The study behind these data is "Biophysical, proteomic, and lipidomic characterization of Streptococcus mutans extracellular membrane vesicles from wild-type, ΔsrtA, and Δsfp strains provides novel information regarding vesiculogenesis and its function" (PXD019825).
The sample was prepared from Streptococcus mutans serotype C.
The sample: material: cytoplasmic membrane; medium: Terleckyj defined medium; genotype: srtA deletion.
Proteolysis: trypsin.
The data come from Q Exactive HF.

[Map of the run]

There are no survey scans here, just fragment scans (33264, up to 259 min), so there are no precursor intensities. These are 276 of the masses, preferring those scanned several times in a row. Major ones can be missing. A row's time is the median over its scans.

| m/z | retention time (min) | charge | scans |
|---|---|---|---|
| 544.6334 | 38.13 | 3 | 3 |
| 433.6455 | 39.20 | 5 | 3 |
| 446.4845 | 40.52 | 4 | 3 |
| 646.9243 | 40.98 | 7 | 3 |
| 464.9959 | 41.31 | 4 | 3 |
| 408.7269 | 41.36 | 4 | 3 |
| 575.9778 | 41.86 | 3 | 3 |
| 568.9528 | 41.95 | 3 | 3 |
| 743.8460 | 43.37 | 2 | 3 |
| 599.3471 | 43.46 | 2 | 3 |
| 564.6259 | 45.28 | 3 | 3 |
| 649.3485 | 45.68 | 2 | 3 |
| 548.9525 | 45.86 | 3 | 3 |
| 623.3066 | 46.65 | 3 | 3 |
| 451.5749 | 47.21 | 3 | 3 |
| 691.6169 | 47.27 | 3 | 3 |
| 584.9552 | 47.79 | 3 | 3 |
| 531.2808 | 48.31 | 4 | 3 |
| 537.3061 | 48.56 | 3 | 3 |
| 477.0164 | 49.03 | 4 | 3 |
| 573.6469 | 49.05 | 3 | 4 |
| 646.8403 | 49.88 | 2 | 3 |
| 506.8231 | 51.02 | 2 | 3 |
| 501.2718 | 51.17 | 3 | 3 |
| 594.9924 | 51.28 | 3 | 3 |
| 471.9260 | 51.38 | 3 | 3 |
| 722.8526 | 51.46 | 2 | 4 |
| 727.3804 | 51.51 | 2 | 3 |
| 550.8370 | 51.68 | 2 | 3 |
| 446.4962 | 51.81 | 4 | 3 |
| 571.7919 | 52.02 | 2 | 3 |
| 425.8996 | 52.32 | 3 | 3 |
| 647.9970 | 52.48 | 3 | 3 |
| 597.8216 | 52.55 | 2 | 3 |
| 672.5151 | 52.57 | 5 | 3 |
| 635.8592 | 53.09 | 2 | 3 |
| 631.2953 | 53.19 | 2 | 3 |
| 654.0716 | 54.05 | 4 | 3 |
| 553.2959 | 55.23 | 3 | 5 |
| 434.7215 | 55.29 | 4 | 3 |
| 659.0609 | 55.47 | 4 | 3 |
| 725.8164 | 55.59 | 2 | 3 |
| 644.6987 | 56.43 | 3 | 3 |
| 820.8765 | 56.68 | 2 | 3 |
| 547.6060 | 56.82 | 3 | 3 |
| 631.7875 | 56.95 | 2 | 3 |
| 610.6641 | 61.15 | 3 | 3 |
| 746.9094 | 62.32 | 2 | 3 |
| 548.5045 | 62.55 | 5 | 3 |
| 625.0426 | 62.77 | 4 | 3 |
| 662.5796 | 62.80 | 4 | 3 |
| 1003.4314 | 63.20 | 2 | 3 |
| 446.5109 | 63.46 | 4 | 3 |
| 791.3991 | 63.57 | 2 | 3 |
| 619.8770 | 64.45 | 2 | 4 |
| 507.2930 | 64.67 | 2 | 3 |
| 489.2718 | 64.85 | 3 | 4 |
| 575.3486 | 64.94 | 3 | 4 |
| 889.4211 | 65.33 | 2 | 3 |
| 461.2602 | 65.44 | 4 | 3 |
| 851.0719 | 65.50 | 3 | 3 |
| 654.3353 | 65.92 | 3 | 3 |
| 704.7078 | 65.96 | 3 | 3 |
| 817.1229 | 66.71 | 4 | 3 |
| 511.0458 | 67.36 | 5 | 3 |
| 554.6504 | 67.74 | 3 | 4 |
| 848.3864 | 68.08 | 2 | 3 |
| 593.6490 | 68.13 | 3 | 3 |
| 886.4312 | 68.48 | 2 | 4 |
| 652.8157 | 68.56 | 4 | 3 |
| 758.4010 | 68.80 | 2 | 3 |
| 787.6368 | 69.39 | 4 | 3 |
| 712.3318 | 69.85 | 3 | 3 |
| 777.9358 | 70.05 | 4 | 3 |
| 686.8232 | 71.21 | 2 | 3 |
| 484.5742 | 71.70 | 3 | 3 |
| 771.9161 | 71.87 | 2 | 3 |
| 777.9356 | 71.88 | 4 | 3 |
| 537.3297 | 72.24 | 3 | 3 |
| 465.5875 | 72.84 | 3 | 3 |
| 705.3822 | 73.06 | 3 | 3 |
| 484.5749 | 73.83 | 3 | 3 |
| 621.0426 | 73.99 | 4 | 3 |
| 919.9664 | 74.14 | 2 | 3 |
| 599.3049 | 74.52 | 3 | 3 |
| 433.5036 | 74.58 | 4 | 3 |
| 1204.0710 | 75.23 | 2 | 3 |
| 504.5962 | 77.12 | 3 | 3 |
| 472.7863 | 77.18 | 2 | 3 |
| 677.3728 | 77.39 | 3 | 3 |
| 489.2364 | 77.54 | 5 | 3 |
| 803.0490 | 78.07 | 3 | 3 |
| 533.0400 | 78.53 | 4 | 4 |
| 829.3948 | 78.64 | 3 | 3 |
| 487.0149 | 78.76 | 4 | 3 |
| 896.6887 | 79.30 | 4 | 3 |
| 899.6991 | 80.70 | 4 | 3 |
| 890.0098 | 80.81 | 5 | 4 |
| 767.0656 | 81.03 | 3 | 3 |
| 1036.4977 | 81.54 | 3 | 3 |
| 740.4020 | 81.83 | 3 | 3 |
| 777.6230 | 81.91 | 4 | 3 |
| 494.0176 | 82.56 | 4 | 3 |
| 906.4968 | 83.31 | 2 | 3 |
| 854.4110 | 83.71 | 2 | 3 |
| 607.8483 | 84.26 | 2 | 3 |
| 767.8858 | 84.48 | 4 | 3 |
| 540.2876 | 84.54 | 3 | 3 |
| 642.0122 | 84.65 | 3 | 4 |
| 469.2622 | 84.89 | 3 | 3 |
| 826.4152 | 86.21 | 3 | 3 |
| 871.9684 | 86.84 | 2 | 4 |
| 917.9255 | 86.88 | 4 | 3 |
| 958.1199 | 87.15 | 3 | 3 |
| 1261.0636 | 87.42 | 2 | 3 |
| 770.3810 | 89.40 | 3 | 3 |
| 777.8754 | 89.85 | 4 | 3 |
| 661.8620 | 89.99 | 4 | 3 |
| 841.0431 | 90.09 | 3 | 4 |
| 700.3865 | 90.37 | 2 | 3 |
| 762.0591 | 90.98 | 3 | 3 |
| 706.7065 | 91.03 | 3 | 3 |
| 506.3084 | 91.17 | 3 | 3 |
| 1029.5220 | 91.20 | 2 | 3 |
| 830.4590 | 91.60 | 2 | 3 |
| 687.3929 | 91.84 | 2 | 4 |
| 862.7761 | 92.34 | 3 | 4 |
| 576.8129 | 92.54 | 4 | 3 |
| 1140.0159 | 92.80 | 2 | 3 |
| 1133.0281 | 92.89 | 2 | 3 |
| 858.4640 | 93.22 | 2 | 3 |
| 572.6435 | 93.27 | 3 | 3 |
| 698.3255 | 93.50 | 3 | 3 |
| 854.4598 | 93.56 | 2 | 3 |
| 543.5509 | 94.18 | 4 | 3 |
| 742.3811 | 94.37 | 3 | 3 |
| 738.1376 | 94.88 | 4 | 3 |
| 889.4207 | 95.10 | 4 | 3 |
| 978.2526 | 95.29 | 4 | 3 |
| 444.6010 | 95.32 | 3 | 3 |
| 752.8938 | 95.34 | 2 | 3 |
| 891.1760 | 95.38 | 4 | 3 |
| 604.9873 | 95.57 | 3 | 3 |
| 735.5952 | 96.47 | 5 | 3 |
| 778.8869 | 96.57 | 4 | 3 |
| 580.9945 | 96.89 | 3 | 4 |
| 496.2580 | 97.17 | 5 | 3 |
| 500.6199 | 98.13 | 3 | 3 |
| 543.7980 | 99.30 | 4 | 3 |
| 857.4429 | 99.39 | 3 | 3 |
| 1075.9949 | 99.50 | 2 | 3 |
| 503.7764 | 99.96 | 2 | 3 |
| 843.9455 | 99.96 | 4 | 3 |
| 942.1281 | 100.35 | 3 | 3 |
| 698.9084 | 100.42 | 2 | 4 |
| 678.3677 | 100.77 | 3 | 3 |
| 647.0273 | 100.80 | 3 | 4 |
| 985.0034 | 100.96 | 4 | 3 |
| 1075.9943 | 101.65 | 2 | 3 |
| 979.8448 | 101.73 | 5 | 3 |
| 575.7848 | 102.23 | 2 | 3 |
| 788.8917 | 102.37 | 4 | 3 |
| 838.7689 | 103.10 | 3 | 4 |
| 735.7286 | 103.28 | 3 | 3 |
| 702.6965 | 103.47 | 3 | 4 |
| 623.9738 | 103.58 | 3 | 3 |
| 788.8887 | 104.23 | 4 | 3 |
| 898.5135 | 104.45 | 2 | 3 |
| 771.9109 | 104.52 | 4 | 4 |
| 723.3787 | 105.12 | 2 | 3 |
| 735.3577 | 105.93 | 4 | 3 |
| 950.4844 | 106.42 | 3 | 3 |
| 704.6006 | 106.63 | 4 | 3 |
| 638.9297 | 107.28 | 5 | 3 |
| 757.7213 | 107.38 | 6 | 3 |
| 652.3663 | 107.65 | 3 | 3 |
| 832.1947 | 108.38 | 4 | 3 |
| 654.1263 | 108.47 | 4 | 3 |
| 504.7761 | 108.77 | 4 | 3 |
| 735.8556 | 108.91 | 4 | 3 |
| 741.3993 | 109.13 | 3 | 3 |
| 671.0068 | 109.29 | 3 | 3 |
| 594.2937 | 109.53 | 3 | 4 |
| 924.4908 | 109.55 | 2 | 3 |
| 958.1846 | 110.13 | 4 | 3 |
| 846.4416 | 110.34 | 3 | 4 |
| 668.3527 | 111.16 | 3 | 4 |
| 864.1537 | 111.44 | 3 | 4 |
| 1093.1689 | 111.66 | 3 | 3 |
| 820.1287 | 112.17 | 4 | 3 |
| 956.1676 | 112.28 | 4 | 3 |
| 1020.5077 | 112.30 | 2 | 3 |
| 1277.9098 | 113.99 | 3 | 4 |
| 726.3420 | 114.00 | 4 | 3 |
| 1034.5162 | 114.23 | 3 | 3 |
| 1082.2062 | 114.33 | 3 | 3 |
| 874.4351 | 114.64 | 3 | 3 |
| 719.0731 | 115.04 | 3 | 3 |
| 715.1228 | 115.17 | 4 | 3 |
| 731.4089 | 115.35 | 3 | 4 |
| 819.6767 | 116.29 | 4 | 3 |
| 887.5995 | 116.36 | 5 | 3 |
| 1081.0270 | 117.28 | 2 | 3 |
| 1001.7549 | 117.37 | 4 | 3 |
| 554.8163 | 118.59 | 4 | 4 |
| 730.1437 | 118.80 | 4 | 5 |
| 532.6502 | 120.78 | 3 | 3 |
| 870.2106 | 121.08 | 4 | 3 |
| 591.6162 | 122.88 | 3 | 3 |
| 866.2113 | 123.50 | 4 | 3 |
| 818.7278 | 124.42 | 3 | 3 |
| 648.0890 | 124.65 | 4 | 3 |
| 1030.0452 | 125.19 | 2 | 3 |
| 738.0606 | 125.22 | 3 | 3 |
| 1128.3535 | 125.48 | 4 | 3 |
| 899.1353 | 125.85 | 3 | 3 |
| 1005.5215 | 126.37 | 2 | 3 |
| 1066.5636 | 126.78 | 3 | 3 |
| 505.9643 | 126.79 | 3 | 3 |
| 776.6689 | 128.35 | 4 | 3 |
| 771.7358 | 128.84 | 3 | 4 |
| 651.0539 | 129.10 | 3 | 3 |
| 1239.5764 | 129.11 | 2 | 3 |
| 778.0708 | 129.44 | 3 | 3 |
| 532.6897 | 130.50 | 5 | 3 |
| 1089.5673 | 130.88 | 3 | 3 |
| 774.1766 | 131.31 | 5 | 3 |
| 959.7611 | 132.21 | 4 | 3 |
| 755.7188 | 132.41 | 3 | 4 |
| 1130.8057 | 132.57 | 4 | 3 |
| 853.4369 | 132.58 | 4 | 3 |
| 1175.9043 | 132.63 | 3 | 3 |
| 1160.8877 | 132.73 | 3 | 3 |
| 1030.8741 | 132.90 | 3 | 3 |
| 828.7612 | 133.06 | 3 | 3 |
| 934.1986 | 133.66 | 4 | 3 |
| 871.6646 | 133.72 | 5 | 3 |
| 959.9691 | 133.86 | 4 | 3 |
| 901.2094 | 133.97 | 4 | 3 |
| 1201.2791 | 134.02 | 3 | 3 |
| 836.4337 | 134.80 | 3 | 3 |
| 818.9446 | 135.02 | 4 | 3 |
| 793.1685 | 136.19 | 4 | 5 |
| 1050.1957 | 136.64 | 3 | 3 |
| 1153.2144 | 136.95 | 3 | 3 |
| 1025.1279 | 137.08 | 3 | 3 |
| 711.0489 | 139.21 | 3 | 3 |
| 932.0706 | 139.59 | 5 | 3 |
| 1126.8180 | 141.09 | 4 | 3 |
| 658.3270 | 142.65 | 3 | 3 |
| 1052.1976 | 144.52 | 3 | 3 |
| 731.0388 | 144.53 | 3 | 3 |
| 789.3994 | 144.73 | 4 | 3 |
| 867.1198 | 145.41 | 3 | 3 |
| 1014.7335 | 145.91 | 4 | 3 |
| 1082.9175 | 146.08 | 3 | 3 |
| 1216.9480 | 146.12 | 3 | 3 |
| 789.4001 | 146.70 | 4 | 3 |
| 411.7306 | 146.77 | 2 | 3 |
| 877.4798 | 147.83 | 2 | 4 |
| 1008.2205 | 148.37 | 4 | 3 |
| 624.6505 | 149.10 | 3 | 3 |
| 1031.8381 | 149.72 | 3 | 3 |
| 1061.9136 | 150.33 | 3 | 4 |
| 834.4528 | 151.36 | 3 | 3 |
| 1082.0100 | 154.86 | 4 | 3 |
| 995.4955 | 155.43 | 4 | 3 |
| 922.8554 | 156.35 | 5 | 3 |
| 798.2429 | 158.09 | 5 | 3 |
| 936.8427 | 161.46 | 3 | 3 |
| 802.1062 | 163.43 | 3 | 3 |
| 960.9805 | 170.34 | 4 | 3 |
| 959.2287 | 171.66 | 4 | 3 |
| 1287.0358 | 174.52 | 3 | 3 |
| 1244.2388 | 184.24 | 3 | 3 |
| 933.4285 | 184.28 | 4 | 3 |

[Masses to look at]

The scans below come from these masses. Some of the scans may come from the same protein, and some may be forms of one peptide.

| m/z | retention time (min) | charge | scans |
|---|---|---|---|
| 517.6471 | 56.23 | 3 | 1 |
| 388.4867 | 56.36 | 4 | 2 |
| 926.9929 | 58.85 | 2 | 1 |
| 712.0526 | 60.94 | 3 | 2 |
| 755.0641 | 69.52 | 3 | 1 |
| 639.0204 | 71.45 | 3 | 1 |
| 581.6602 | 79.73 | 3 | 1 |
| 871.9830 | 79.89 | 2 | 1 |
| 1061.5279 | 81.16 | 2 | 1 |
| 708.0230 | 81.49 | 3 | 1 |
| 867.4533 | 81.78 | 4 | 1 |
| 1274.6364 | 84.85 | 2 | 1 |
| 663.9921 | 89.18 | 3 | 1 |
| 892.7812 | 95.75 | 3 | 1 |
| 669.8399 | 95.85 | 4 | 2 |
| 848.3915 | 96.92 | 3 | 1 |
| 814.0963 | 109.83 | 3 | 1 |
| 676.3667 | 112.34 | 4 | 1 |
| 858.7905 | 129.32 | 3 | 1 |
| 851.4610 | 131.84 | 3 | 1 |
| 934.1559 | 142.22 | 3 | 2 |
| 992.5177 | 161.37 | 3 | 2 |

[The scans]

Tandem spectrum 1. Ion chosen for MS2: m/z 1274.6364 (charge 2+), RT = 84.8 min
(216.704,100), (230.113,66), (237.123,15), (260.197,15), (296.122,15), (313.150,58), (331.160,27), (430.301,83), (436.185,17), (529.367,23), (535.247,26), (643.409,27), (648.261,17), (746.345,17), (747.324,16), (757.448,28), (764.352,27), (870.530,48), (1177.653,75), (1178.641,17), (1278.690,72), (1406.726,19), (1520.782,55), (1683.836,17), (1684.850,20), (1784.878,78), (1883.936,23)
Fragment matches: b2 at 230.113, y2 at 260.197, b3-H2O at 313.150, b3 at 331.160, y4 at 430.301, y5 at 529.367, y6 at 643.409, b6-NH3 at 648.261, b7-H2O at 746.345, b7-NH3 at 747.324, y7 at 757.448, b7 at 764.352, y8 at 870.530, y11 at 1177.653, y12 at 1278.690, y13 at 1406.726, y14 at 1520.782, y15 at 1683.836, y15 13C at 1684.850, y16 at 1784.878, y17 at 1883.936
Ranking: {"TQTYGNVTYNQTGSYLNNVGLIK": "confident, 99%"}
From: a variant or close relative of 5'-nucleotidase C-terminal domain-containing protein (IGS65_002255, A0AAX1K3E7)

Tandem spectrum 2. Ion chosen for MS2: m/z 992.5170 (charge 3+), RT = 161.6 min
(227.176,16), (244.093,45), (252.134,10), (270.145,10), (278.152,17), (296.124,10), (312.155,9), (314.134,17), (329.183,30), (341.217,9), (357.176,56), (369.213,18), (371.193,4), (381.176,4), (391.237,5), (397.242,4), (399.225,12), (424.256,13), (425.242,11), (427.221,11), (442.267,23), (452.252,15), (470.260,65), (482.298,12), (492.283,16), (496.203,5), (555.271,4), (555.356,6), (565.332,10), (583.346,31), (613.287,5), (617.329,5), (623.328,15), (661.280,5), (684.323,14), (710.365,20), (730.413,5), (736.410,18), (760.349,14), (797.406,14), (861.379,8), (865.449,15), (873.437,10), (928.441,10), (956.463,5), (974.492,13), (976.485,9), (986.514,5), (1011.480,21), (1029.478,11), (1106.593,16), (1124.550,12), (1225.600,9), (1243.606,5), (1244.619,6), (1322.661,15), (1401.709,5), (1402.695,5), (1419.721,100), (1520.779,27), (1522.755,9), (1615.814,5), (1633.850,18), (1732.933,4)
Fragment matches: internal-IL at 227.176, b3 at 244.093, internal-PTA-H2O at 252.134, internal-PTA at 270.145, y2 at 278.152, internal-PSE-H2O at 296.124, internal-PSE at 314.134, a4 at 329.183, b4 at 357.176, internal-PTAV at 369.213, internal-EIQ at 371.193, y3 at 391.237, internal-LTPS at 399.225, internal-PSEI at 427.221, a5 at 442.267, b5-H2O at 452.252, b5 at 470.260, internal-PTAVL at 482.298, y4 at 492.283, b6-H2O at 565.332, b6 at 583.346, y5 at 623.328, internal-PSEIQE at 684.323, y12^2 at 710.365, b7 at 730.413, y6 at 736.410, y7 at 865.449, b9-H2O at 956.463, b9 at 974.492, y8-NH3 at 976.485, precursor-H2O^3 at 986.514, y9 at 1106.593, b12-H2O at 1225.600, b12 at 1243.606, b12 13C at 1244.619, y11 at 1322.661, y12-H2O at 1401.709, y12-NH3 at 1402.695, y12 at 1419.721, y13 at 1520.779, y14 at 1633.850, y15 at 1732.933
Ranking: {"GADILIFDEPTAVLTPSEIQELMTIMK": "confident, 99%"}
From: ABC transporter ATP-binding protein (IGS65_002670, A0AAX1K4I4)

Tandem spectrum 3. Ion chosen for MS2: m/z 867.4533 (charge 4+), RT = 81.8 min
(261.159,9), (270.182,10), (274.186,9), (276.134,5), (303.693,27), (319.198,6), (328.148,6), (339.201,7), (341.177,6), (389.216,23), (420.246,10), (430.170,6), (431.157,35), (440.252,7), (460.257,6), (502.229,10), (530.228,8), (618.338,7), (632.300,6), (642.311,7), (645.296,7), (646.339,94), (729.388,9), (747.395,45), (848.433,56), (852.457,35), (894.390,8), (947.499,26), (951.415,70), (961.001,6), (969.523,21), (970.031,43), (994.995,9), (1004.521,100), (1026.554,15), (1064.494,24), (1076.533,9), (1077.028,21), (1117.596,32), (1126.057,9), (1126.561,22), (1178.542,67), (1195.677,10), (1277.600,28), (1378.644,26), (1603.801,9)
Fragment matches: b2 at 261.159, internal-VIG at 270.182, internal-FQ at 276.134, y3 at 319.198, internal-TPE at 328.148, b3 at 389.216, y4 at 420.246, b4 at 460.257, y6 at 646.339, b7-H2O at 729.388, b7 at 747.395, y8 at 848.433, y9 at 947.499, b18^2 at 994.995, y10 at 1004.521, b19^2 at 1076.533, b19^2 13C at 1077.028, y11 at 1117.596, b20^2 at 1126.057, b20^2 13C at 1126.561, y30^2 at 1603.801
Ranking: {"LFQASTVIDKNKNIDGDEYVVIGVTTPETATK": "probable, 90%"}
From: 5'-nucleotidase C-terminal domain-containing protein (IGS65_002255, A0AAX1K3E7)
Apparently also in the isolation window: LATATVNLGFDDQDVR, 2+, precursor 867.94. Ions: y2 at 274.186, y5 at 632.300, y7 at 894.390, y8 at 951.415, y9 at 1064.494, y10 at 1178.542, y11 at 1277.600, y12 at 1378.644

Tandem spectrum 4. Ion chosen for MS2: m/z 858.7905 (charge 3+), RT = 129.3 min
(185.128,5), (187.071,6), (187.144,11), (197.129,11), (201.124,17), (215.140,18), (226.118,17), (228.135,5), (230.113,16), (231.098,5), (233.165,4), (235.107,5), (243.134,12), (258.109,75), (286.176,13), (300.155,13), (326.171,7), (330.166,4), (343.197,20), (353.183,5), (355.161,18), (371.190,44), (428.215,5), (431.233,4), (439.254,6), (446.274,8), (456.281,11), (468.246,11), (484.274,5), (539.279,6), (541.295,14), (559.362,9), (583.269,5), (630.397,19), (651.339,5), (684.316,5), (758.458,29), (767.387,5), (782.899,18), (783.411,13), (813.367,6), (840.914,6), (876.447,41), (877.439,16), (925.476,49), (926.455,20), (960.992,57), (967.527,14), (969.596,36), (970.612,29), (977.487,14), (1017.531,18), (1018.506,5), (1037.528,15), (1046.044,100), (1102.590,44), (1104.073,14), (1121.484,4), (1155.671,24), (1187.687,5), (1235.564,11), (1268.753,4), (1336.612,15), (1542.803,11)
Fragment matches: internal-IA at 185.128, internal-GE at 187.071, internal-IT-CO at 187.144, internal-IT-H2O at 197.129, internal-IT at 215.140, internal-VQ at 228.135, a3 at 230.113, internal-EI at 243.134, b3 at 258.109, internal-AIT at 286.176, internal-GEI at 300.155, a4 at 343.197, b4-H2O at 353.183, b4 at 371.190, y4 at 446.274, a5 at 456.281, b5 at 484.274, b6 at 541.295, y5 at 559.362, y6 at 630.397, y7 at 758.458, y15^2 at 782.899, y18^2 at 925.476, y19^2 at 960.992, y9 at 970.612, y20^2 at 1017.531, y21-NH3^2 at 1037.528, y21^2 at 1046.044, y22^2 at 1102.590
Ranking: {"AGEIIGIAGIDGNGQSELVQAITGLR + a sodium ion in place of a proton (+21.982 Da) (site open)": "possible, 40%"}
From: ABC transporter ATP-binding protein (IGS65_002670, A0AAX1K4I4), if the peptide is right

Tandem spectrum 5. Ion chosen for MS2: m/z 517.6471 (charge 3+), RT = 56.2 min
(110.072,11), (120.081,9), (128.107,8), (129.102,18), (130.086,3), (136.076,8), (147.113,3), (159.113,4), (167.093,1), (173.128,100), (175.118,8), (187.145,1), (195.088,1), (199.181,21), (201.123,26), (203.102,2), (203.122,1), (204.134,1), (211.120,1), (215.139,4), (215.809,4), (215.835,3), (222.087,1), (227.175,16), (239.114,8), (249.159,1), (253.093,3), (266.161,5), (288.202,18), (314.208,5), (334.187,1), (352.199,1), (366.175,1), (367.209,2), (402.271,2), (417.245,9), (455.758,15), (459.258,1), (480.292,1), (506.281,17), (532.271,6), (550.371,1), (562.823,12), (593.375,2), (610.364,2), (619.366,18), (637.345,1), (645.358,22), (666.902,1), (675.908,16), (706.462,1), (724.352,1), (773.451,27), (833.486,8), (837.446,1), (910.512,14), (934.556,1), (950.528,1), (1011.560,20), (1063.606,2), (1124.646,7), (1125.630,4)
Fragment matches: Imm-H at 110.072, a2 at 173.128, y1 at 175.118, internal-IT-CO at 187.145, internal-II-CO at 199.181, b2 at 201.123, internal-TH-CO at 211.120, internal-IT at 215.139, internal-II at 227.175, internal-TH at 239.114, internal-HK at 266.161, y2 at 288.202, b3 at 314.208, internal-ITH-H2O at 334.187, internal-ITH at 352.199, internal-THK at 367.209, y3 at 417.245, y7^2 at 455.758, internal-ITHK at 480.292, y8^2 at 506.281, y4 at 532.271, y9^2 at 562.823, y10-H2O^2 at 610.364, y10^2 at 619.366, y5 at 645.358, y11-H2O^2 at 666.902, y11^2 at 675.908, y6 at 773.451, y7 at 910.512, y8 at 1011.560, y9 at 1124.646
Ranking: {"SIILITHKLDEIR": "confident, 99%"}
From: ABC transporter ATP-binding protein (IGS65_002670, A0AAX1K4I4)

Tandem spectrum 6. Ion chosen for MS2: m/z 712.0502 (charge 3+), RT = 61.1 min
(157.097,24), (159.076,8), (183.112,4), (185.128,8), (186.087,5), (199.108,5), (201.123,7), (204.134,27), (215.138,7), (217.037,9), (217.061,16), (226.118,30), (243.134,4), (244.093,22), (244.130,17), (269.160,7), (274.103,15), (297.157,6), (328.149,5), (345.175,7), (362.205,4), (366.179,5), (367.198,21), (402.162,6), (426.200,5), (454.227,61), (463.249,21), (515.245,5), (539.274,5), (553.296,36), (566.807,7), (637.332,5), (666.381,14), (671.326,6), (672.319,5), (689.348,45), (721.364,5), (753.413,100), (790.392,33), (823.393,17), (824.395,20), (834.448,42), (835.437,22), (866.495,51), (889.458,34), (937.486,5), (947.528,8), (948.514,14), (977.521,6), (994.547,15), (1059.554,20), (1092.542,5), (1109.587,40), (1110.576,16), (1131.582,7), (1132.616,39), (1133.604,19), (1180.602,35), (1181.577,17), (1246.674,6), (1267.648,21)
Fragment matches: b2 at 185.128, y2-NH3 at 244.130, internal-TPE at 328.149, y6^2 at 345.175, y3 at 362.205, internal-IHD at 366.179, y4 at 463.249, b11^2 at 566.807, y6-H2O at 671.326, y6-NH3 at 672.319, y6 at 689.348, y7 at 790.392, b8 at 834.448, y8 at 889.458, b18^2 at 937.486, b9 at 947.528, y10 at 1059.554, b11 at 1132.616
Ranking: {"IAVIHDGQIQGIVTPETTNK": "probable, 90%"}
From: ABC transporter ATP-binding protein (IGS65_002670, A0AAX1K4I4)

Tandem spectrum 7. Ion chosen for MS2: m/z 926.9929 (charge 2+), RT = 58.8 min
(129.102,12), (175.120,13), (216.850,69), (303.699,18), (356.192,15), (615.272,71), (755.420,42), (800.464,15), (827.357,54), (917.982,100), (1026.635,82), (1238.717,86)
Fragment matches: y1 at 175.120, y3-NH3 at 356.192, b5 at 615.272, y13^2 at 755.420, y7 at 800.464, b7 at 827.357, precursor-H2O^2 at 917.982, y9 at 1026.635, y11 at 1238.717
Ranking: {"EVDRDPDLLIVSQPTR": "probable, 90%"}
From: ABC transporter ATP-binding protein (IGS65_002670, A0AAX1K4I4)

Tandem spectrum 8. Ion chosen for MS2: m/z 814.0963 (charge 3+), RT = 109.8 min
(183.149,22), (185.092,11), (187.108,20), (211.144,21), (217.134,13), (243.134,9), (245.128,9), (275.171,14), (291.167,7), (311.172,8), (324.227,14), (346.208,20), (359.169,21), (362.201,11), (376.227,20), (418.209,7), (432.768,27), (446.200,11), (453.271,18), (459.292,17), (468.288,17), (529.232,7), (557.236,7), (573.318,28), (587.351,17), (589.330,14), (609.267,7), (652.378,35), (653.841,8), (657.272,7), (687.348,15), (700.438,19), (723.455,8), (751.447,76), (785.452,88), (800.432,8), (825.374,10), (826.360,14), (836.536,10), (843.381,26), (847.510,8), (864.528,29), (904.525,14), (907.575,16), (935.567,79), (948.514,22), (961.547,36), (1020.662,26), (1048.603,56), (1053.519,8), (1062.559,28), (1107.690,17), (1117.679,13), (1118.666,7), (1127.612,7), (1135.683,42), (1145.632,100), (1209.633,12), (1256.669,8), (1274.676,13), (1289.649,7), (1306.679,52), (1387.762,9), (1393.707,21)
Fragment matches: b2 at 187.108, y3 at 275.171, internal-PLL at 324.227, y4 at 346.208, internal-PSGGF at 446.200, internal-PLLE at 453.271, y5 at 459.292, y12^2 at 573.318, y6 at 587.351, y7 at 700.438, b8-H2O at 825.374, b8-NH3 at 826.360, b8 at 843.381, y8 at 847.510, y9 at 904.525, y10 at 961.547, b10 at 1053.519, y12-H2O at 1127.612, y12 at 1145.632, y13-H2O at 1256.669, y13 at 1274.676, y14 at 1387.762
Ranking: {"SVLDENGQPLLEPSGGFLQIAGAK": "confident, 99%"}
From: a variant or close relative of 5'-nucleotidase C-terminal domain-containing protein (IGS65_002255, A0AAX1K3E7)
Apparently also in the isolation window: REPVGLVLAISPFNYPVNLAGSK, 3+, precursor 814.46. Ions: y3 at 291.167, y4 at 362.201, y6 at 589.330, b6 at 652.378, b7 at 751.447, y8 at 785.452, b8 at 864.528, b9 at 935.567, y9 at 948.514, y10 at 1062.559, b11 at 1135.683, y11 at 1209.633, y12 at 1306.679, y13 at 1393.707

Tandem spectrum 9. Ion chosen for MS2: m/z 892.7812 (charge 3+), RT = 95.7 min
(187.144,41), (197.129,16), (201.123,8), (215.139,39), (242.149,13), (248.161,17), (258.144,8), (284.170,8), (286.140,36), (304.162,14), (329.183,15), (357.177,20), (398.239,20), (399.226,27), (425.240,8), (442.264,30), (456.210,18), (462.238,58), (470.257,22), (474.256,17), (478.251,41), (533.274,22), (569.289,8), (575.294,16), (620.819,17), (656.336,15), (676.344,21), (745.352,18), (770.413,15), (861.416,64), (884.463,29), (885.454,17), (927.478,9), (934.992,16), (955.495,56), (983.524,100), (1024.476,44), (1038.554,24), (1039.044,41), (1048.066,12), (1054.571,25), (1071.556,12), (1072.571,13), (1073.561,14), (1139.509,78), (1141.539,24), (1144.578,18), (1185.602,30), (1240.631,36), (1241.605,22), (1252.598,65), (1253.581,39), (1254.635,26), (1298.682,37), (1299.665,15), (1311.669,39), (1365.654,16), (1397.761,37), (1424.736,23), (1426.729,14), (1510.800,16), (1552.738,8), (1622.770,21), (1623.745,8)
Fragment matches: internal-AVA at 242.149, y2 at 284.170, internal-VAD at 286.140, internal-TNL at 329.183, internal-AVAD at 357.177, b9^2 at 478.251, y5 at 575.294, b12^2 at 620.819, b13^2 at 656.336, y6 at 676.344, b7 at 770.413, y8 at 861.416, b8 at 884.463, b9 at 955.495, y9 at 1024.476, b10 at 1054.571, y10 at 1139.509, b22-H2O^2 at 1144.578, b12 at 1240.631, y11 at 1252.598, b13 at 1311.669, y12 at 1365.654, b14 at 1424.736, y15 at 1622.770
Ranking: {"VRETNLGNAVADALLDYGQTGFSHK": "confident, 99%"}
From: 5'-nucleotidase C-terminal domain-containing protein (IGS65_002255, A0AAX1K3E7)

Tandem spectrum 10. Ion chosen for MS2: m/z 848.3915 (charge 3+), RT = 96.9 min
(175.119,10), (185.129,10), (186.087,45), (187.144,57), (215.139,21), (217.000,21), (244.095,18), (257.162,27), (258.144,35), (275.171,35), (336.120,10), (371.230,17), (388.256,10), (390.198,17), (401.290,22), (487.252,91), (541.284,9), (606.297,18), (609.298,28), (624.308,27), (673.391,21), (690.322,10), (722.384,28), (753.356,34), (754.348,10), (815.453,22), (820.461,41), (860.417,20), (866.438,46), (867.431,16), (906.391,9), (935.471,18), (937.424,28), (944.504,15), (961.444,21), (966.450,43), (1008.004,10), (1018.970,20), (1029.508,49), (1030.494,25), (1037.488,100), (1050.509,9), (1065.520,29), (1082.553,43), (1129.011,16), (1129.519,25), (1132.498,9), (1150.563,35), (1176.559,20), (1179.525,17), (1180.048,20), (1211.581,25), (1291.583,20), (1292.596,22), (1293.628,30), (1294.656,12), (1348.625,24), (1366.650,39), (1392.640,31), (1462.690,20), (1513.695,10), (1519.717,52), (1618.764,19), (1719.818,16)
Fragment matches: b2 at 186.087, internal-TVG at 258.144, internal-GYD at 336.120, y3-NH3 at 371.230, y3 at 388.256, y10^2 at 606.297, y6 at 673.391, y7 at 820.461, y15^2 at 860.417, y8 at 935.471, y17^2 at 961.444, y18^2 at 1018.970, y9-NH3 at 1065.520, y9 at 1082.553, y20^2 at 1129.011, y20^2 13C at 1129.519, y21^2 at 1179.525, y10 at 1211.581, y12 at 1462.690, y13 at 1519.717, y14 at 1618.764, y15 at 1719.818
Ranking: {"NATGYDAMTVGNHEFDFGLDQLK": "probable, 90%", "NATGYDAMTVGNHEFDFGLDLQK": "unlikely, 5%"}
From: 5'-nucleotidase C-terminal domain-containing protein (IGS65_002255, A0AAX1K3E7)

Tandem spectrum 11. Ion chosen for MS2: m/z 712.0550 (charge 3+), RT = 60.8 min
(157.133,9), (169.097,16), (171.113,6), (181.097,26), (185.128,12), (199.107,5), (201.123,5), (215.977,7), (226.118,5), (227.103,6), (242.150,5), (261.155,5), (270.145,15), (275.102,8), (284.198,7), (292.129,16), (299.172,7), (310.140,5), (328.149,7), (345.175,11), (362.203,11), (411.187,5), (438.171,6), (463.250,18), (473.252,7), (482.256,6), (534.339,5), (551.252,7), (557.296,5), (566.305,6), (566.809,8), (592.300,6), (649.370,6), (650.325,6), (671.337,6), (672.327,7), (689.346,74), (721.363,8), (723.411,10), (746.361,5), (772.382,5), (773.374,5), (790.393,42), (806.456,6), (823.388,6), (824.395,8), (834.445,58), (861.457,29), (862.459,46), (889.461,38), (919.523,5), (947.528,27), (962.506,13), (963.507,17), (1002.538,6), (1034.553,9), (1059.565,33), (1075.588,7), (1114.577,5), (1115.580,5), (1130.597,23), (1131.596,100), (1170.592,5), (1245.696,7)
The same precursor as scan 6 and at about the same time. Recurring here: that scan's b11^2, y3, y4, y6, y6^2, y7, y8 and y10.
Fragment matches: a2 at 157.133, internal-AV at 171.113, internal-TP-H2O at 181.097, b2 at 185.128, internal-TP at 199.107, internal-VT at 201.123, internal-PE at 227.103, internal-QI at 242.150, y2 at 261.155, b3 at 284.198, internal-GQI at 299.172, internal-TPE-H2O at 310.140, internal-TPE at 328.149, y6^2 at 345.175, y3 at 362.203, internal-HDGQ at 438.171, y4 at 463.250, b5 at 534.339, b11^2 at 566.809, b6 at 649.370, y6-H2O at 671.337, y6 at 689.346, b14^2 at 723.411, y7-H2O at 772.382, y7-NH3 at 773.374, y7 at 790.393, a8 at 806.456, b8 at 834.445, y8 at 889.461, b9 at 947.528, y9 at 1002.538, y10 at 1059.565, b10 at 1075.588, b11-NH3 at 1115.580, y11-NH3 at 1170.592, b12 at 1245.696
Ranking: {"IAVIHDGQIQGIVTPETTNK": "confident, 99%"}
From: ABC transporter ATP-binding protein (IGS65_002670, A0AAX1K4I4)

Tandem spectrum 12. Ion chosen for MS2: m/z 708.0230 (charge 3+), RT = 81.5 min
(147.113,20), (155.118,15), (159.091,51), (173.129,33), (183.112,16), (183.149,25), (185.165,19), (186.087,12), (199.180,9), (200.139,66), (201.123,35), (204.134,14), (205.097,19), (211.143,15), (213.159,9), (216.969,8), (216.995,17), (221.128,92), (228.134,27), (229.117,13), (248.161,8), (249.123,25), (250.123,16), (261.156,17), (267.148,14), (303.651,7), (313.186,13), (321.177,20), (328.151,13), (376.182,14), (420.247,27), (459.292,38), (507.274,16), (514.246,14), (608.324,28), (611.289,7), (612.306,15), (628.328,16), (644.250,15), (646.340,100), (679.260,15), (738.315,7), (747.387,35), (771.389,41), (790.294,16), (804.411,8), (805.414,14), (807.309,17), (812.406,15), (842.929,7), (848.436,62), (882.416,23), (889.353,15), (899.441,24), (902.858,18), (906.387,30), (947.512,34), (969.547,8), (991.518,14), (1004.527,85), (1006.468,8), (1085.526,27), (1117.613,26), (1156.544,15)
Compared with scan 3, this peptide measures about 1344.74 Da lighter. The peaks in common include that scan's y4, y6, y8, y9, y10 and y11.
Fragment matches: y1 at 147.113, a2 at 200.139, b2 at 228.134, y2 at 248.161, internal-TPE at 328.151, y4 at 420.247, y6-H2O at 628.328, b6 at 644.250, y6 at 646.340, y7 at 747.387, b7-NH3 at 790.294, b7 at 807.309, y8 at 848.436, b8-NH3 at 889.353, b8 at 906.387, y9 at 947.512, y10 at 1004.527, y11 at 1117.613
Ranking: {"NIDGDEYVVIGVTTPETATK": "confident, 99%"}
From: 5'-nucleotidase C-terminal domain-containing protein (IGS65_002255, A0AAX1K3E7)

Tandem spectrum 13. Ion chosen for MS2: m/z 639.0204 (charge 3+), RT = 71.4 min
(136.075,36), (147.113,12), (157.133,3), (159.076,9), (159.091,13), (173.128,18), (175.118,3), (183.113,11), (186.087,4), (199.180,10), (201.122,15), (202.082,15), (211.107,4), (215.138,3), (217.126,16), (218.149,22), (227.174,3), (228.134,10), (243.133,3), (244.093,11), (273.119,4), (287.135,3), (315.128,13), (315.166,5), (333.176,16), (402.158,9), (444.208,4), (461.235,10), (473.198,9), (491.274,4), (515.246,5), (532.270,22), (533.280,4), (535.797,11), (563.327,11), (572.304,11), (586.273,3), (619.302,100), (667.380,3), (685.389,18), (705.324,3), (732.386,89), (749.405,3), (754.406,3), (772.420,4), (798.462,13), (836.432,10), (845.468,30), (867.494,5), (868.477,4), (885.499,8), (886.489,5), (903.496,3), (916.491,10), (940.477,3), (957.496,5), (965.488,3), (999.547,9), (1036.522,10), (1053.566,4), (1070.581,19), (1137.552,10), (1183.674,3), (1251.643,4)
Fragment matches: y1 at 147.113, internal-SA at 159.076, internal-NA at 186.087, internal-IL-CO at 199.180, y2-NH3 at 201.122, internal-NS at 202.082, b2-NH3 at 211.107, internal-EI-CO at 215.138, y2 at 218.149, internal-IL at 227.174, b2 at 228.134, internal-EI at 243.133, internal-QD at 244.093, internal-SNA at 273.119, internal-SAQ at 287.135, internal-AQD at 315.128, b3 at 315.166, y3 at 333.176, internal-SAQD at 402.158, y4-NH3 at 444.208, y4 at 461.235, b9-H2O^2 at 491.274, y5-NH3 at 515.246, y5 at 532.270, b10^2 at 535.797, b5 at 572.304, y6 at 619.302, b6-H2O at 667.380, b6 at 685.389, y7 at 732.386, b7 at 798.462, y8 at 845.468, b8-H2O at 867.494, b8-NH3 at 868.477, b8 at 885.499, b9 at 999.547, b10-NH3 at 1053.566, b10 at 1070.581, b11 at 1183.674
Ranking: {"LNSKEILSNALISAQDAK": "confident, 99%"}
From: 5'-nucleotidase C-terminal domain-containing protein (IGS65_002255, A0AAX1K3E7)

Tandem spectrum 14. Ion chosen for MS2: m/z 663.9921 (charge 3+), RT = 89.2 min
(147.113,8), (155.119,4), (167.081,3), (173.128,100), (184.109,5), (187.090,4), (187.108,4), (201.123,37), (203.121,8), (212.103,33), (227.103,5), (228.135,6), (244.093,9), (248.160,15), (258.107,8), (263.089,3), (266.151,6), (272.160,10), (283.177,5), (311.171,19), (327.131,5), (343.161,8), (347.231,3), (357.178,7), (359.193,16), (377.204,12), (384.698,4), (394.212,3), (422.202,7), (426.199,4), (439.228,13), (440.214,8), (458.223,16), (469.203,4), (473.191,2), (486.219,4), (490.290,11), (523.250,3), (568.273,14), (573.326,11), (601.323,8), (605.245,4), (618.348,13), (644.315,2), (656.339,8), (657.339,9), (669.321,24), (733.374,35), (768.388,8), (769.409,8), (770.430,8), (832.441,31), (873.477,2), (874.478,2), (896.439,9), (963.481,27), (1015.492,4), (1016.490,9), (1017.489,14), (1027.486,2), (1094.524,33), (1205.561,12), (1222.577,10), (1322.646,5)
Fragment matches: y1 at 147.113, a2 at 173.128, internal-PN-CO at 184.109, b2 at 201.123, internal-PN at 212.103, internal-VQ at 228.135, internal-DQ at 244.093, y2 at 248.160, internal-AAD at 258.107, internal-MM at 263.089, b3 at 272.160, internal-PNV at 311.171, internal-DPN at 327.131, internal-VDQ at 343.161, internal-DQI at 357.178, y3-H2O at 359.193, y3 at 377.204, internal-DPNV at 426.199, internal-PNVQ at 439.228, b5-H2O at 440.214, b5 at 458.223, internal-DQIE at 486.219, y4 at 490.290, y5-NH3 at 601.323, y5 at 618.348, b7 at 669.321, y6 at 733.374, b8 at 768.388, y7 at 832.441, b9 at 896.439, y8 at 963.481, b10 at 1027.486, y9 at 1094.524, y10-NH3 at 1205.561, y10 at 1222.577
Ranking: {"TVAADPNVQMMVDQIETK": "confident, 99%"}
From: 5'-nucleotidase C-terminal domain-containing protein (IGS65_002255, A0AAX1K3E7)
Apparently also in the isolation window: VRIDGDIMDVAEVPELSK, 3+, precursor 662.68. Ions: y3 at 347.231, y5 at 573.326, b6 at 656.339, b9 at 1015.492

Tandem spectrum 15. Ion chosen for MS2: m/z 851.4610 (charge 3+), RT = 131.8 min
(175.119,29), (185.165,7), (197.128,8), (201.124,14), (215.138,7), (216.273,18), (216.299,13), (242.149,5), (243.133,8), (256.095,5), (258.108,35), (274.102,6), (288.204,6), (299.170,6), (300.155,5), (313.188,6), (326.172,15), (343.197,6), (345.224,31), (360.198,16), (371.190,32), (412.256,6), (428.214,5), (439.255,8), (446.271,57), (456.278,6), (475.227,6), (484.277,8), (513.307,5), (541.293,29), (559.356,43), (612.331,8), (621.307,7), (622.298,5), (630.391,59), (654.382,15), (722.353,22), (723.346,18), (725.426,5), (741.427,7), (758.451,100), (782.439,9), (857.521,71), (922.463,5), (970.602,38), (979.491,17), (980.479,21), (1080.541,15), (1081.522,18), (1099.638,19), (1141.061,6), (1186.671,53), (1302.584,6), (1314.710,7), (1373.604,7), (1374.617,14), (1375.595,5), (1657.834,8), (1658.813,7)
Fragment matches: y1 at 175.119, internal-IT-H2O at 197.128, internal-IT at 215.138, internal-GIA at 242.149, internal-EI at 243.133, b3 at 258.108, y2 at 288.204, internal-VQA at 299.170, internal-GEI at 300.155, internal-QAI at 313.188, a4 at 343.197, y3 at 345.224, b4 at 371.190, internal-LVQA at 412.256, y4 at 446.271, a5 at 456.278, b5 at 484.277, b6 at 541.293, y5 at 559.356, y6 at 630.391, b7 at 654.382, b8 at 725.426, y7-NH3 at 741.427, y7 at 758.451, b9 at 782.439, y8 at 857.521, y9 at 970.602, y10 at 1099.638, y11 at 1186.671, y16 at 1657.834
Ranking: {"AGEIIGIAGIDGNGQSELVQAITGLR": "confident, 99%"}
From: ABC transporter ATP-binding protein (IGS65_002670, A0AAX1K4I4)
Apparently also in the isolation window: GEWFLFDHNGVAVTGTVTFNGQR, 3+, precursor 851.41. Ions: y3 at 360.198, y5 at 621.307, y6 at 722.353, y9 at 979.491, y10 at 1080.541, b11 at 1302.584

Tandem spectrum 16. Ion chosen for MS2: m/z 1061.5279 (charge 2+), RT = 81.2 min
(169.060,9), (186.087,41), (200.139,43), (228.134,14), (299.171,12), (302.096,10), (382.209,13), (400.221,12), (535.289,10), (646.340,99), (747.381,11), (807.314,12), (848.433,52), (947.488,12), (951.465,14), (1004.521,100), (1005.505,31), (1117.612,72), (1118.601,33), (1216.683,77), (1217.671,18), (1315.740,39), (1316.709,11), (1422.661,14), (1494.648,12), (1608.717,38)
Same neutral mass as scan 12, at another charge and at about the same time. Recurring here: that scan's b2, b7, y6, y7, y8, y10 and y11.
Fragment matches: a2 at 200.139, b2 at 228.134, internal-GDE at 302.096, y6 at 646.340, y7 at 747.381, b7 at 807.314, y8 at 848.433, y9 at 947.488, y10 at 1004.521, y11 at 1117.612, y12 at 1216.683, y13 at 1315.740
Ranking: {"NIDGDEYVVIGVTTPETATK": "probable, 90%"}
From: 5'-nucleotidase C-terminal domain-containing protein (IGS65_002255, A0AAX1K3E7)

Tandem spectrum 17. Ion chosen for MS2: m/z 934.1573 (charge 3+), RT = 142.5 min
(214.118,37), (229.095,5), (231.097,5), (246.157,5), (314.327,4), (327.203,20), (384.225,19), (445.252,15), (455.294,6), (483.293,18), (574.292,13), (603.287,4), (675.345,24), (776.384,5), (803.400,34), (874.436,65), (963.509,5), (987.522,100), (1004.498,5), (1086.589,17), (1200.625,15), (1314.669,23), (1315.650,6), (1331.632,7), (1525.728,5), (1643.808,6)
Fragment matches: b2 at 214.118, internal-NN at 229.095, internal-TE at 231.097, y2 at 246.157, b3 at 327.203, b4 at 384.225, y4 at 445.252, a5 at 455.294, b5 at 483.293, y5 at 574.292, y6 at 675.345, y7 at 803.400, y8 at 874.436, y9 at 987.522, y10 at 1086.589, y11 at 1200.625, y12 at 1314.669, y15 at 1643.808
Ranking: {"NVLGVTFTDPITEVNNVIAQTEAQAR": "confident, 99%"}
From: 5'-nucleotidase C-terminal domain-containing protein (IGS65_002255, A0AAX1K3E7)

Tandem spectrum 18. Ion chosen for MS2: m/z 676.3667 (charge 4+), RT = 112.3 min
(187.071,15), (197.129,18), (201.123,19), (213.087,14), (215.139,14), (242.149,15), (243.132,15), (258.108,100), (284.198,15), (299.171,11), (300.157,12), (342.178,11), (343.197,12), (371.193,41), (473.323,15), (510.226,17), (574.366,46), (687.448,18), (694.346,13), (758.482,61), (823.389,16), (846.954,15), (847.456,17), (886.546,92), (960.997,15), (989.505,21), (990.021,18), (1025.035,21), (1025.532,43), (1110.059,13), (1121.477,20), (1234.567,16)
Fragment matches: internal-GE at 187.071, internal-IT-H2O at 197.129, internal-IT at 215.139, internal-GIA at 242.149, internal-EI at 243.132, b3 at 258.108, internal-IIG at 284.198, internal-VQA at 299.171, internal-GEI at 300.157, a4 at 343.197, b4 at 371.193, y4 at 473.323, y5 at 574.366, y6 at 687.448, y7 at 758.482, y16^2 at 846.954, y16^2 13C at 847.456, y8 at 886.546, y18^2 at 960.997, y19^2 at 989.505, y20^2 at 1025.035, y20^2 13C at 1025.532
Ranking: {"AGEIIGIAGIDGNGQSELVQAITGLRK with a sodium ion in place of a proton (+21.982 Da) (unlocalised)": "possible, 40%"}
From: ABC transporter ATP-binding protein (IGS65_002670, A0AAX1K4I4), if the peptide is right

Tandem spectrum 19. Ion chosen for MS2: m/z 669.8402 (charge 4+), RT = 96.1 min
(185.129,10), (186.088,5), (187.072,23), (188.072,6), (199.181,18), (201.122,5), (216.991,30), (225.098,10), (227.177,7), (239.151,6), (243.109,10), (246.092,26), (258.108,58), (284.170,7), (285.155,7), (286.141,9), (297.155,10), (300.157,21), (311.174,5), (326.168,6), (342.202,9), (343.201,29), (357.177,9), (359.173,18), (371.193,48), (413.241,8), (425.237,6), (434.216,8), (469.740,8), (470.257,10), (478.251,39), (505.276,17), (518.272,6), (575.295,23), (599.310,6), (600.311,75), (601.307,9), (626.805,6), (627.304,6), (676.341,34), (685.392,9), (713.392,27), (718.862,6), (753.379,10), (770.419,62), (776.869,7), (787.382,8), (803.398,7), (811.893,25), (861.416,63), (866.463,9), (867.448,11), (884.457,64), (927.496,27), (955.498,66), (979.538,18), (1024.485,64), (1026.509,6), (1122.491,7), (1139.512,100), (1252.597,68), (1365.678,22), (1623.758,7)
The same neutral mass as scan 9, at another charge and at about the same time. Recurring here: scan 9's y2, y5, y6, y8, y9, y10, y11 and y12.
Fragment matches: internal-AL at 185.129, internal-NA at 186.088, internal-AD at 187.072, internal-LL-CO at 199.181, internal-SH at 225.098, internal-LL at 227.177, b2-NH3 at 239.151, internal-GNA at 243.109, internal-ADA at 258.108, y2 at 284.170, internal-NLG at 285.155, internal-VAD at 286.141, internal-DAL at 300.157, internal-LLD at 342.202, internal-AVAD at 357.177, internal-ADAL at 371.193, internal-DALL at 413.241, b8-NH3^2 at 434.216, b9-NH3^2 at 469.740, b9^2 at 478.251, y4 at 518.272, y5 at 575.295, b5 at 600.311, y11^2 at 626.805, y11^2 13C at 627.304, y6 at 676.341, b6 at 713.392, y13^2 at 718.862, b7 at 770.419, y7-NH3 at 787.382, y15^2 at 811.893, y8 at 861.416, b8 at 884.457, a9 at 927.496, b9 at 955.498, y9 at 1024.485, y10-NH3 at 1122.491, y10 at 1139.512, y11 at 1252.597, y12 at 1365.678
Ranking: {"VRETNLGNAVADALLDYGQTGFSHK": "confident, 99%"}
From: 5'-nucleotidase C-terminal domain-containing protein (IGS65_002255, A0AAX1K3E7)

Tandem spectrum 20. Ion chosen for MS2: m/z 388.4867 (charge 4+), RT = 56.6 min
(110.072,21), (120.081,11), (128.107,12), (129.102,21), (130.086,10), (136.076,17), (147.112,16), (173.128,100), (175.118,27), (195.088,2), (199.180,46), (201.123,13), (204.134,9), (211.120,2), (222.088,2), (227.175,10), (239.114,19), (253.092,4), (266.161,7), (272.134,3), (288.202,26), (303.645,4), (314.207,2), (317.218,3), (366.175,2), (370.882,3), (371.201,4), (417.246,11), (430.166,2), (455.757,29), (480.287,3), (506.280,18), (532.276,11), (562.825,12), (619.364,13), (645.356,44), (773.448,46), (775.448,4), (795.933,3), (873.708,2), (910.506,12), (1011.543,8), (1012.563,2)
The same neutral mass as scan 5, at another charge and at about the same time. Shared peaks include that scan's y4, y5, y6, y7, y7^2, y8^2, y9^2 and y10^2.
Fragment matches: Imm-H at 110.072, a2 at 173.128, y1 at 175.118, internal-II-CO at 199.180, b2 at 201.123, internal-TH-CO at 211.120, internal-II at 227.175, internal-TH at 239.114, internal-HK at 266.161, y2 at 288.202, b3 at 314.207, y3 at 417.246, y7^2 at 455.757, y8^2 at 506.280, y4 at 532.276, y9^2 at 562.825, y10^2 at 619.364, y5 at 645.356, y6 at 773.448, y7 at 910.506
Ranking: {"SIILITHKLDEIR": "confident, 99%"}
From: ABC transporter ATP-binding protein (IGS65_002670, A0AAX1K4I4)

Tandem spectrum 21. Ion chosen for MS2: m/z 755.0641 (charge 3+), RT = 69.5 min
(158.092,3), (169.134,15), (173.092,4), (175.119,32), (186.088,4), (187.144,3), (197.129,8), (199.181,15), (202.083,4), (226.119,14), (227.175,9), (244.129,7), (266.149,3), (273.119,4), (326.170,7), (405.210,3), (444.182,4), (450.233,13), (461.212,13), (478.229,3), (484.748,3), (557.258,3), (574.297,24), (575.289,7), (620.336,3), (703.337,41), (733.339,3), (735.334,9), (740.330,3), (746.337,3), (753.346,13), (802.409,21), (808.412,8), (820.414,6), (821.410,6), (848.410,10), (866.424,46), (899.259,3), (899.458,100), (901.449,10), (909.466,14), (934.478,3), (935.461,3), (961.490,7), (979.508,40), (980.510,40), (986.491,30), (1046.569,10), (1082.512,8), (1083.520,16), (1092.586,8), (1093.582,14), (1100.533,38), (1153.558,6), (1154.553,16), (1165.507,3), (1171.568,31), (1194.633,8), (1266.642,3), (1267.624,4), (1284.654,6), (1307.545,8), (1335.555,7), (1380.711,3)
Fragment matches: y1-NH3 at 158.092, internal-PV-CO at 169.134, y1 at 175.119, internal-AN at 186.088, internal-PV at 197.129, internal-IL-CO at 199.181, internal-NS at 202.083, internal-IL at 227.175, y2-NH3 at 273.119, internal-PVE at 326.170, y4-NH3 at 444.182, y8^2 at 450.233, y4 at 461.212, b4 at 478.229, y9-H2O^2 at 484.748, y5 at 574.297, y6 at 703.337, b7-H2O at 735.334, b7 at 753.346, y7 at 802.409, b8-H2O at 848.410, b8 at 866.424, y8 at 899.458, b9-H2O at 961.490, b9 at 979.508, b9 13C at 980.510, y9 at 986.491, y10-H2O at 1082.512, b10 at 1092.586, y10 at 1100.533, y11-H2O at 1153.558, y11-NH3 at 1154.553, y11 at 1171.568, y12-H2O at 1266.642, y12-NH3 at 1267.624, y12 at 1284.654, y13-NH3 at 1380.711
Ranking: {"YKADSSTILIANSPVELNGDR": "probable, 90%"}
From: 5'-nucleotidase C-terminal domain-containing protein (IGS65_002255, A0AAX1K3E7)

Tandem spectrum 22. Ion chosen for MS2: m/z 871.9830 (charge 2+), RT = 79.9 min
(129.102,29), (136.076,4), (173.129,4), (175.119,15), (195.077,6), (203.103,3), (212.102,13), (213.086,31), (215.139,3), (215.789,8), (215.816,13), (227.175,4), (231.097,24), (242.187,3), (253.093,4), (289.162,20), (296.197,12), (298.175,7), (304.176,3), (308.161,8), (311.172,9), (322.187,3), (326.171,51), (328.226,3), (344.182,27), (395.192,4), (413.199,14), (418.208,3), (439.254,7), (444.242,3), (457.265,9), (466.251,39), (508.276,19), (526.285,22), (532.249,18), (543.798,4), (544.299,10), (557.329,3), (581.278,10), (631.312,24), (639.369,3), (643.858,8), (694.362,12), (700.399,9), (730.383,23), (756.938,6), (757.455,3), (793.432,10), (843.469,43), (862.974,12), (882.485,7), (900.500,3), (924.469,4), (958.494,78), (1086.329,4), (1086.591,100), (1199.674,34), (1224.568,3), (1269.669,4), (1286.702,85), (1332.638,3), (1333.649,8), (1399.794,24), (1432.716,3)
Fragment matches: y1 at 175.119, a2 at 203.103, b2-H2O at 213.086, internal-TI at 215.139, internal-IL at 227.175, b2 at 231.097, internal-IK at 242.187, y2 at 289.162, b3-H2O at 326.171, b3 at 344.182, y3 at 418.208, b4-H2O at 439.254, internal-SIKD at 444.242, b4 at 457.265, b5-H2O at 526.285, y4 at 532.249, y9^2 at 543.798, b5 at 544.299, y5 at 631.312, b6-H2O at 639.369, y11^2 at 643.858, y12^2 at 700.399, y6 at 730.383, y13^2 at 756.938, y7 at 843.469, precursor-H2O^2 at 862.974, b8-H2O at 882.485, b8 at 900.500, y8 at 958.494, y9 at 1086.591, y10 at 1199.674, y11-NH3 at 1269.669, y11 at 1286.702, y12 at 1399.794
Ranking: {"ETILSIKDLVVNENR": "confident, 99%"}
From: ABC transporter ATP-binding protein (IGS65_002670, A0AAX1K4I4)

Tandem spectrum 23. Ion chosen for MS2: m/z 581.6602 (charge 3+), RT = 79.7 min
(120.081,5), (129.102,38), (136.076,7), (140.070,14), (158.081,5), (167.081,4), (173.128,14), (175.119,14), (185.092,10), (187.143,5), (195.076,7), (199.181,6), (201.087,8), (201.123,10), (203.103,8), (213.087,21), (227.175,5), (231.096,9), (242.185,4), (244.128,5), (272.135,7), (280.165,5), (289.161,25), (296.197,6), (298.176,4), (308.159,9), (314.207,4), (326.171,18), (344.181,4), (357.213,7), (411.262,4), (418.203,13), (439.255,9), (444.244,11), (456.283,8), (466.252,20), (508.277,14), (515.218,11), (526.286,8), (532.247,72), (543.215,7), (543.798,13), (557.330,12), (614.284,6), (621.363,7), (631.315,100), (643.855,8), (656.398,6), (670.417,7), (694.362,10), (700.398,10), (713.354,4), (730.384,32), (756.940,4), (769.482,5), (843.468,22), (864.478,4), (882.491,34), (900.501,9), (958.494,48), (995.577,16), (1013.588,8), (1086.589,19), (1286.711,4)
The same neutral mass as scan 22, at another charge and at about the same time. The peaks in common include that scan's y7, y8, y9, y9^2, y11, y11^2, y12^2 and y13^2.
Fragment matches: internal-LS-CO at 173.128, y1 at 175.119, internal-IL-CO at 199.181, internal-LS at 201.123, a2 at 203.103, b2-H2O at 213.087, internal-IL at 227.175, b2 at 231.096, internal-IK at 242.185, internal-KD at 244.128, y2-NH3 at 272.135, y2 at 289.161, internal-ILS-H2O at 296.197, internal-ILS at 314.207, b3-H2O at 326.171, b3 at 344.181, internal-IKD at 357.213, y3 at 418.203, b4-H2O at 439.255, internal-SIKD at 444.244, internal-KDLV at 456.283, y4-NH3 at 515.218, b5-H2O at 526.286, y4 at 532.247, y9^2 at 543.798, y5-NH3 at 614.284, y5 at 631.315, y11^2 at 643.855, y12^2 at 700.398, y6-NH3 at 713.354, y6 at 730.384, y13^2 at 756.940, y7 at 843.468, b8-H2O at 882.491, b8 at 900.501, y8 at 958.494, b9-H2O at 995.577, b9 at 1013.588, y9 at 1086.589, y11 at 1286.711
Ranking: {"ETILSIKDLVVNENR": "confident, 99%"}
From: ABC transporter ATP-binding protein (IGS65_002670, A0AAX1K4I4)

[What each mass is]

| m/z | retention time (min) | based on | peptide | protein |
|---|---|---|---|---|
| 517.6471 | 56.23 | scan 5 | SIILITHKLDEIR | ABC transporter ATP-binding protein (A0AAX1K4I4) |
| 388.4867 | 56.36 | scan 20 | SIILITHKLDEIR | ABC transporter ATP-binding protein (A0AAX1K4I4) |
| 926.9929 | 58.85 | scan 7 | EVDRDPDLLIVSQPTR | ABC transporter ATP-binding protein (A0AAX1K4I4) |
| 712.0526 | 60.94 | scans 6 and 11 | IAVIHDGQIQGIVTPETTNK | ABC transporter ATP-binding protein (A0AAX1K4I4) |
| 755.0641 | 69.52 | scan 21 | YKADSSTILIANSPVELNGDR | 5'-nucleotidase C-terminal domain-containing protein (A0AAX1K3E7) |
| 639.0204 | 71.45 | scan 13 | LNSKEILSNALISAQDAK | 5'-nucleotidase C-terminal domain-containing protein (A0AAX1K3E7) |
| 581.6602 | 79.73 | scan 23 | ETILSIKDLVVNENR | ABC transporter ATP-binding protein (A0AAX1K4I4) |
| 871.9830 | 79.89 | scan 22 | ETILSIKDLVVNENR | ABC transporter ATP-binding protein (A0AAX1K4I4) |
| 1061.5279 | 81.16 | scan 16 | NIDGDEYVVIGVTTPETATK | 5'-nucleotidase C-terminal domain-containing protein (A0AAX1K3E7) |
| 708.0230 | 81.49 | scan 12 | NIDGDEYVVIGVTTPETATK | 5'-nucleotidase C-terminal domain-containing protein (A0AAX1K3E7) |
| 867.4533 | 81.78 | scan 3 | LFQASTVIDKNKNIDGDEYVVIGVTTPETATK | 5'-nucleotidase C-terminal domain-containing protein (A0AAX1K3E7) |
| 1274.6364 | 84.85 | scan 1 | TQTYGNVTYNQTGSYLNNVGLIK | a variant or close relative of 5'-nucleotidase C-terminal domain-containing protein (A0AAX1K3E7) |
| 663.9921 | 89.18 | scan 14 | TVAADPNVQMMVDQIETK | 5'-nucleotidase C-terminal domain-containing protein (A0AAX1K3E7) |
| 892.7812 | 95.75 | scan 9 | VRETNLGNAVADALLDYGQTGFSHK | 5'-nucleotidase C-terminal domain-containing protein (A0AAX1K3E7) |
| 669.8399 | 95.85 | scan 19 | VRETNLGNAVADALLDYGQTGFSHK | 5'-nucleotidase C-terminal domain-containing protein (A0AAX1K3E7) |
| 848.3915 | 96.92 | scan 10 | NATGYDAMTVGNHEFDFGLDQLK | 5'-nucleotidase C-terminal domain-containing protein (A0AAX1K3E7) |
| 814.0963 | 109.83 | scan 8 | SVLDENGQPLLEPSGGFLQIAGAK | a variant or close relative of 5'-nucleotidase C-terminal domain-containing protein (A0AAX1K3E7) |
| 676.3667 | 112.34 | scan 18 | AGEIIGIAGIDGNGQSELVQAITGLRK plus a sodium ion in place of a proton (+21.982 Da), site not determined (only a guess) | ABC transporter ATP-binding protein (A0AAX1K4I4), if the peptide is right |
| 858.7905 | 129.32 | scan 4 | AGEIIGIAGIDGNGQSELVQAITGLR + a sodium ion in place of a proton (+21.982 Da) (site open) (only a guess) | ABC transporter ATP-binding protein (A0AAX1K4I4), if the peptide is right |
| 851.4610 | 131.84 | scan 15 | AGEIIGIAGIDGNGQSELVQAITGLR | ABC transporter ATP-binding protein (A0AAX1K4I4) |
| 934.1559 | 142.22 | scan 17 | NVLGVTFTDPITEVNNVIAQTEAQAR | 5'-nucleotidase C-terminal domain-containing protein (A0AAX1K3E7) |
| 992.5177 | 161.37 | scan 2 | GADILIFDEPTAVLTPSEIQELMTIMK | ABC transporter ATP-binding protein (A0AAX1K4I4) |

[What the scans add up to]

- Scans 1, 3, 8, 9, 10, 12, 13, 14, 16, 17, 19 and 21: 10 peptides of 5'-nucleotidase C-terminal domain-containing protein (IGS65_002255, A0AAX1K3E7) or of its close relatives.
- Scans 2, 5, 6, 7, 11, 15, 20, 22 and 23: 6 peptides of ABC transporter ATP-binding protein (IGS65_002670, A0AAX1K4I4). These scans cover residues 159-185, 193-205, 255-269, 283-308, 416-431 and 472-491 of its 510 residues. Scans 4 and 18 may belong here too.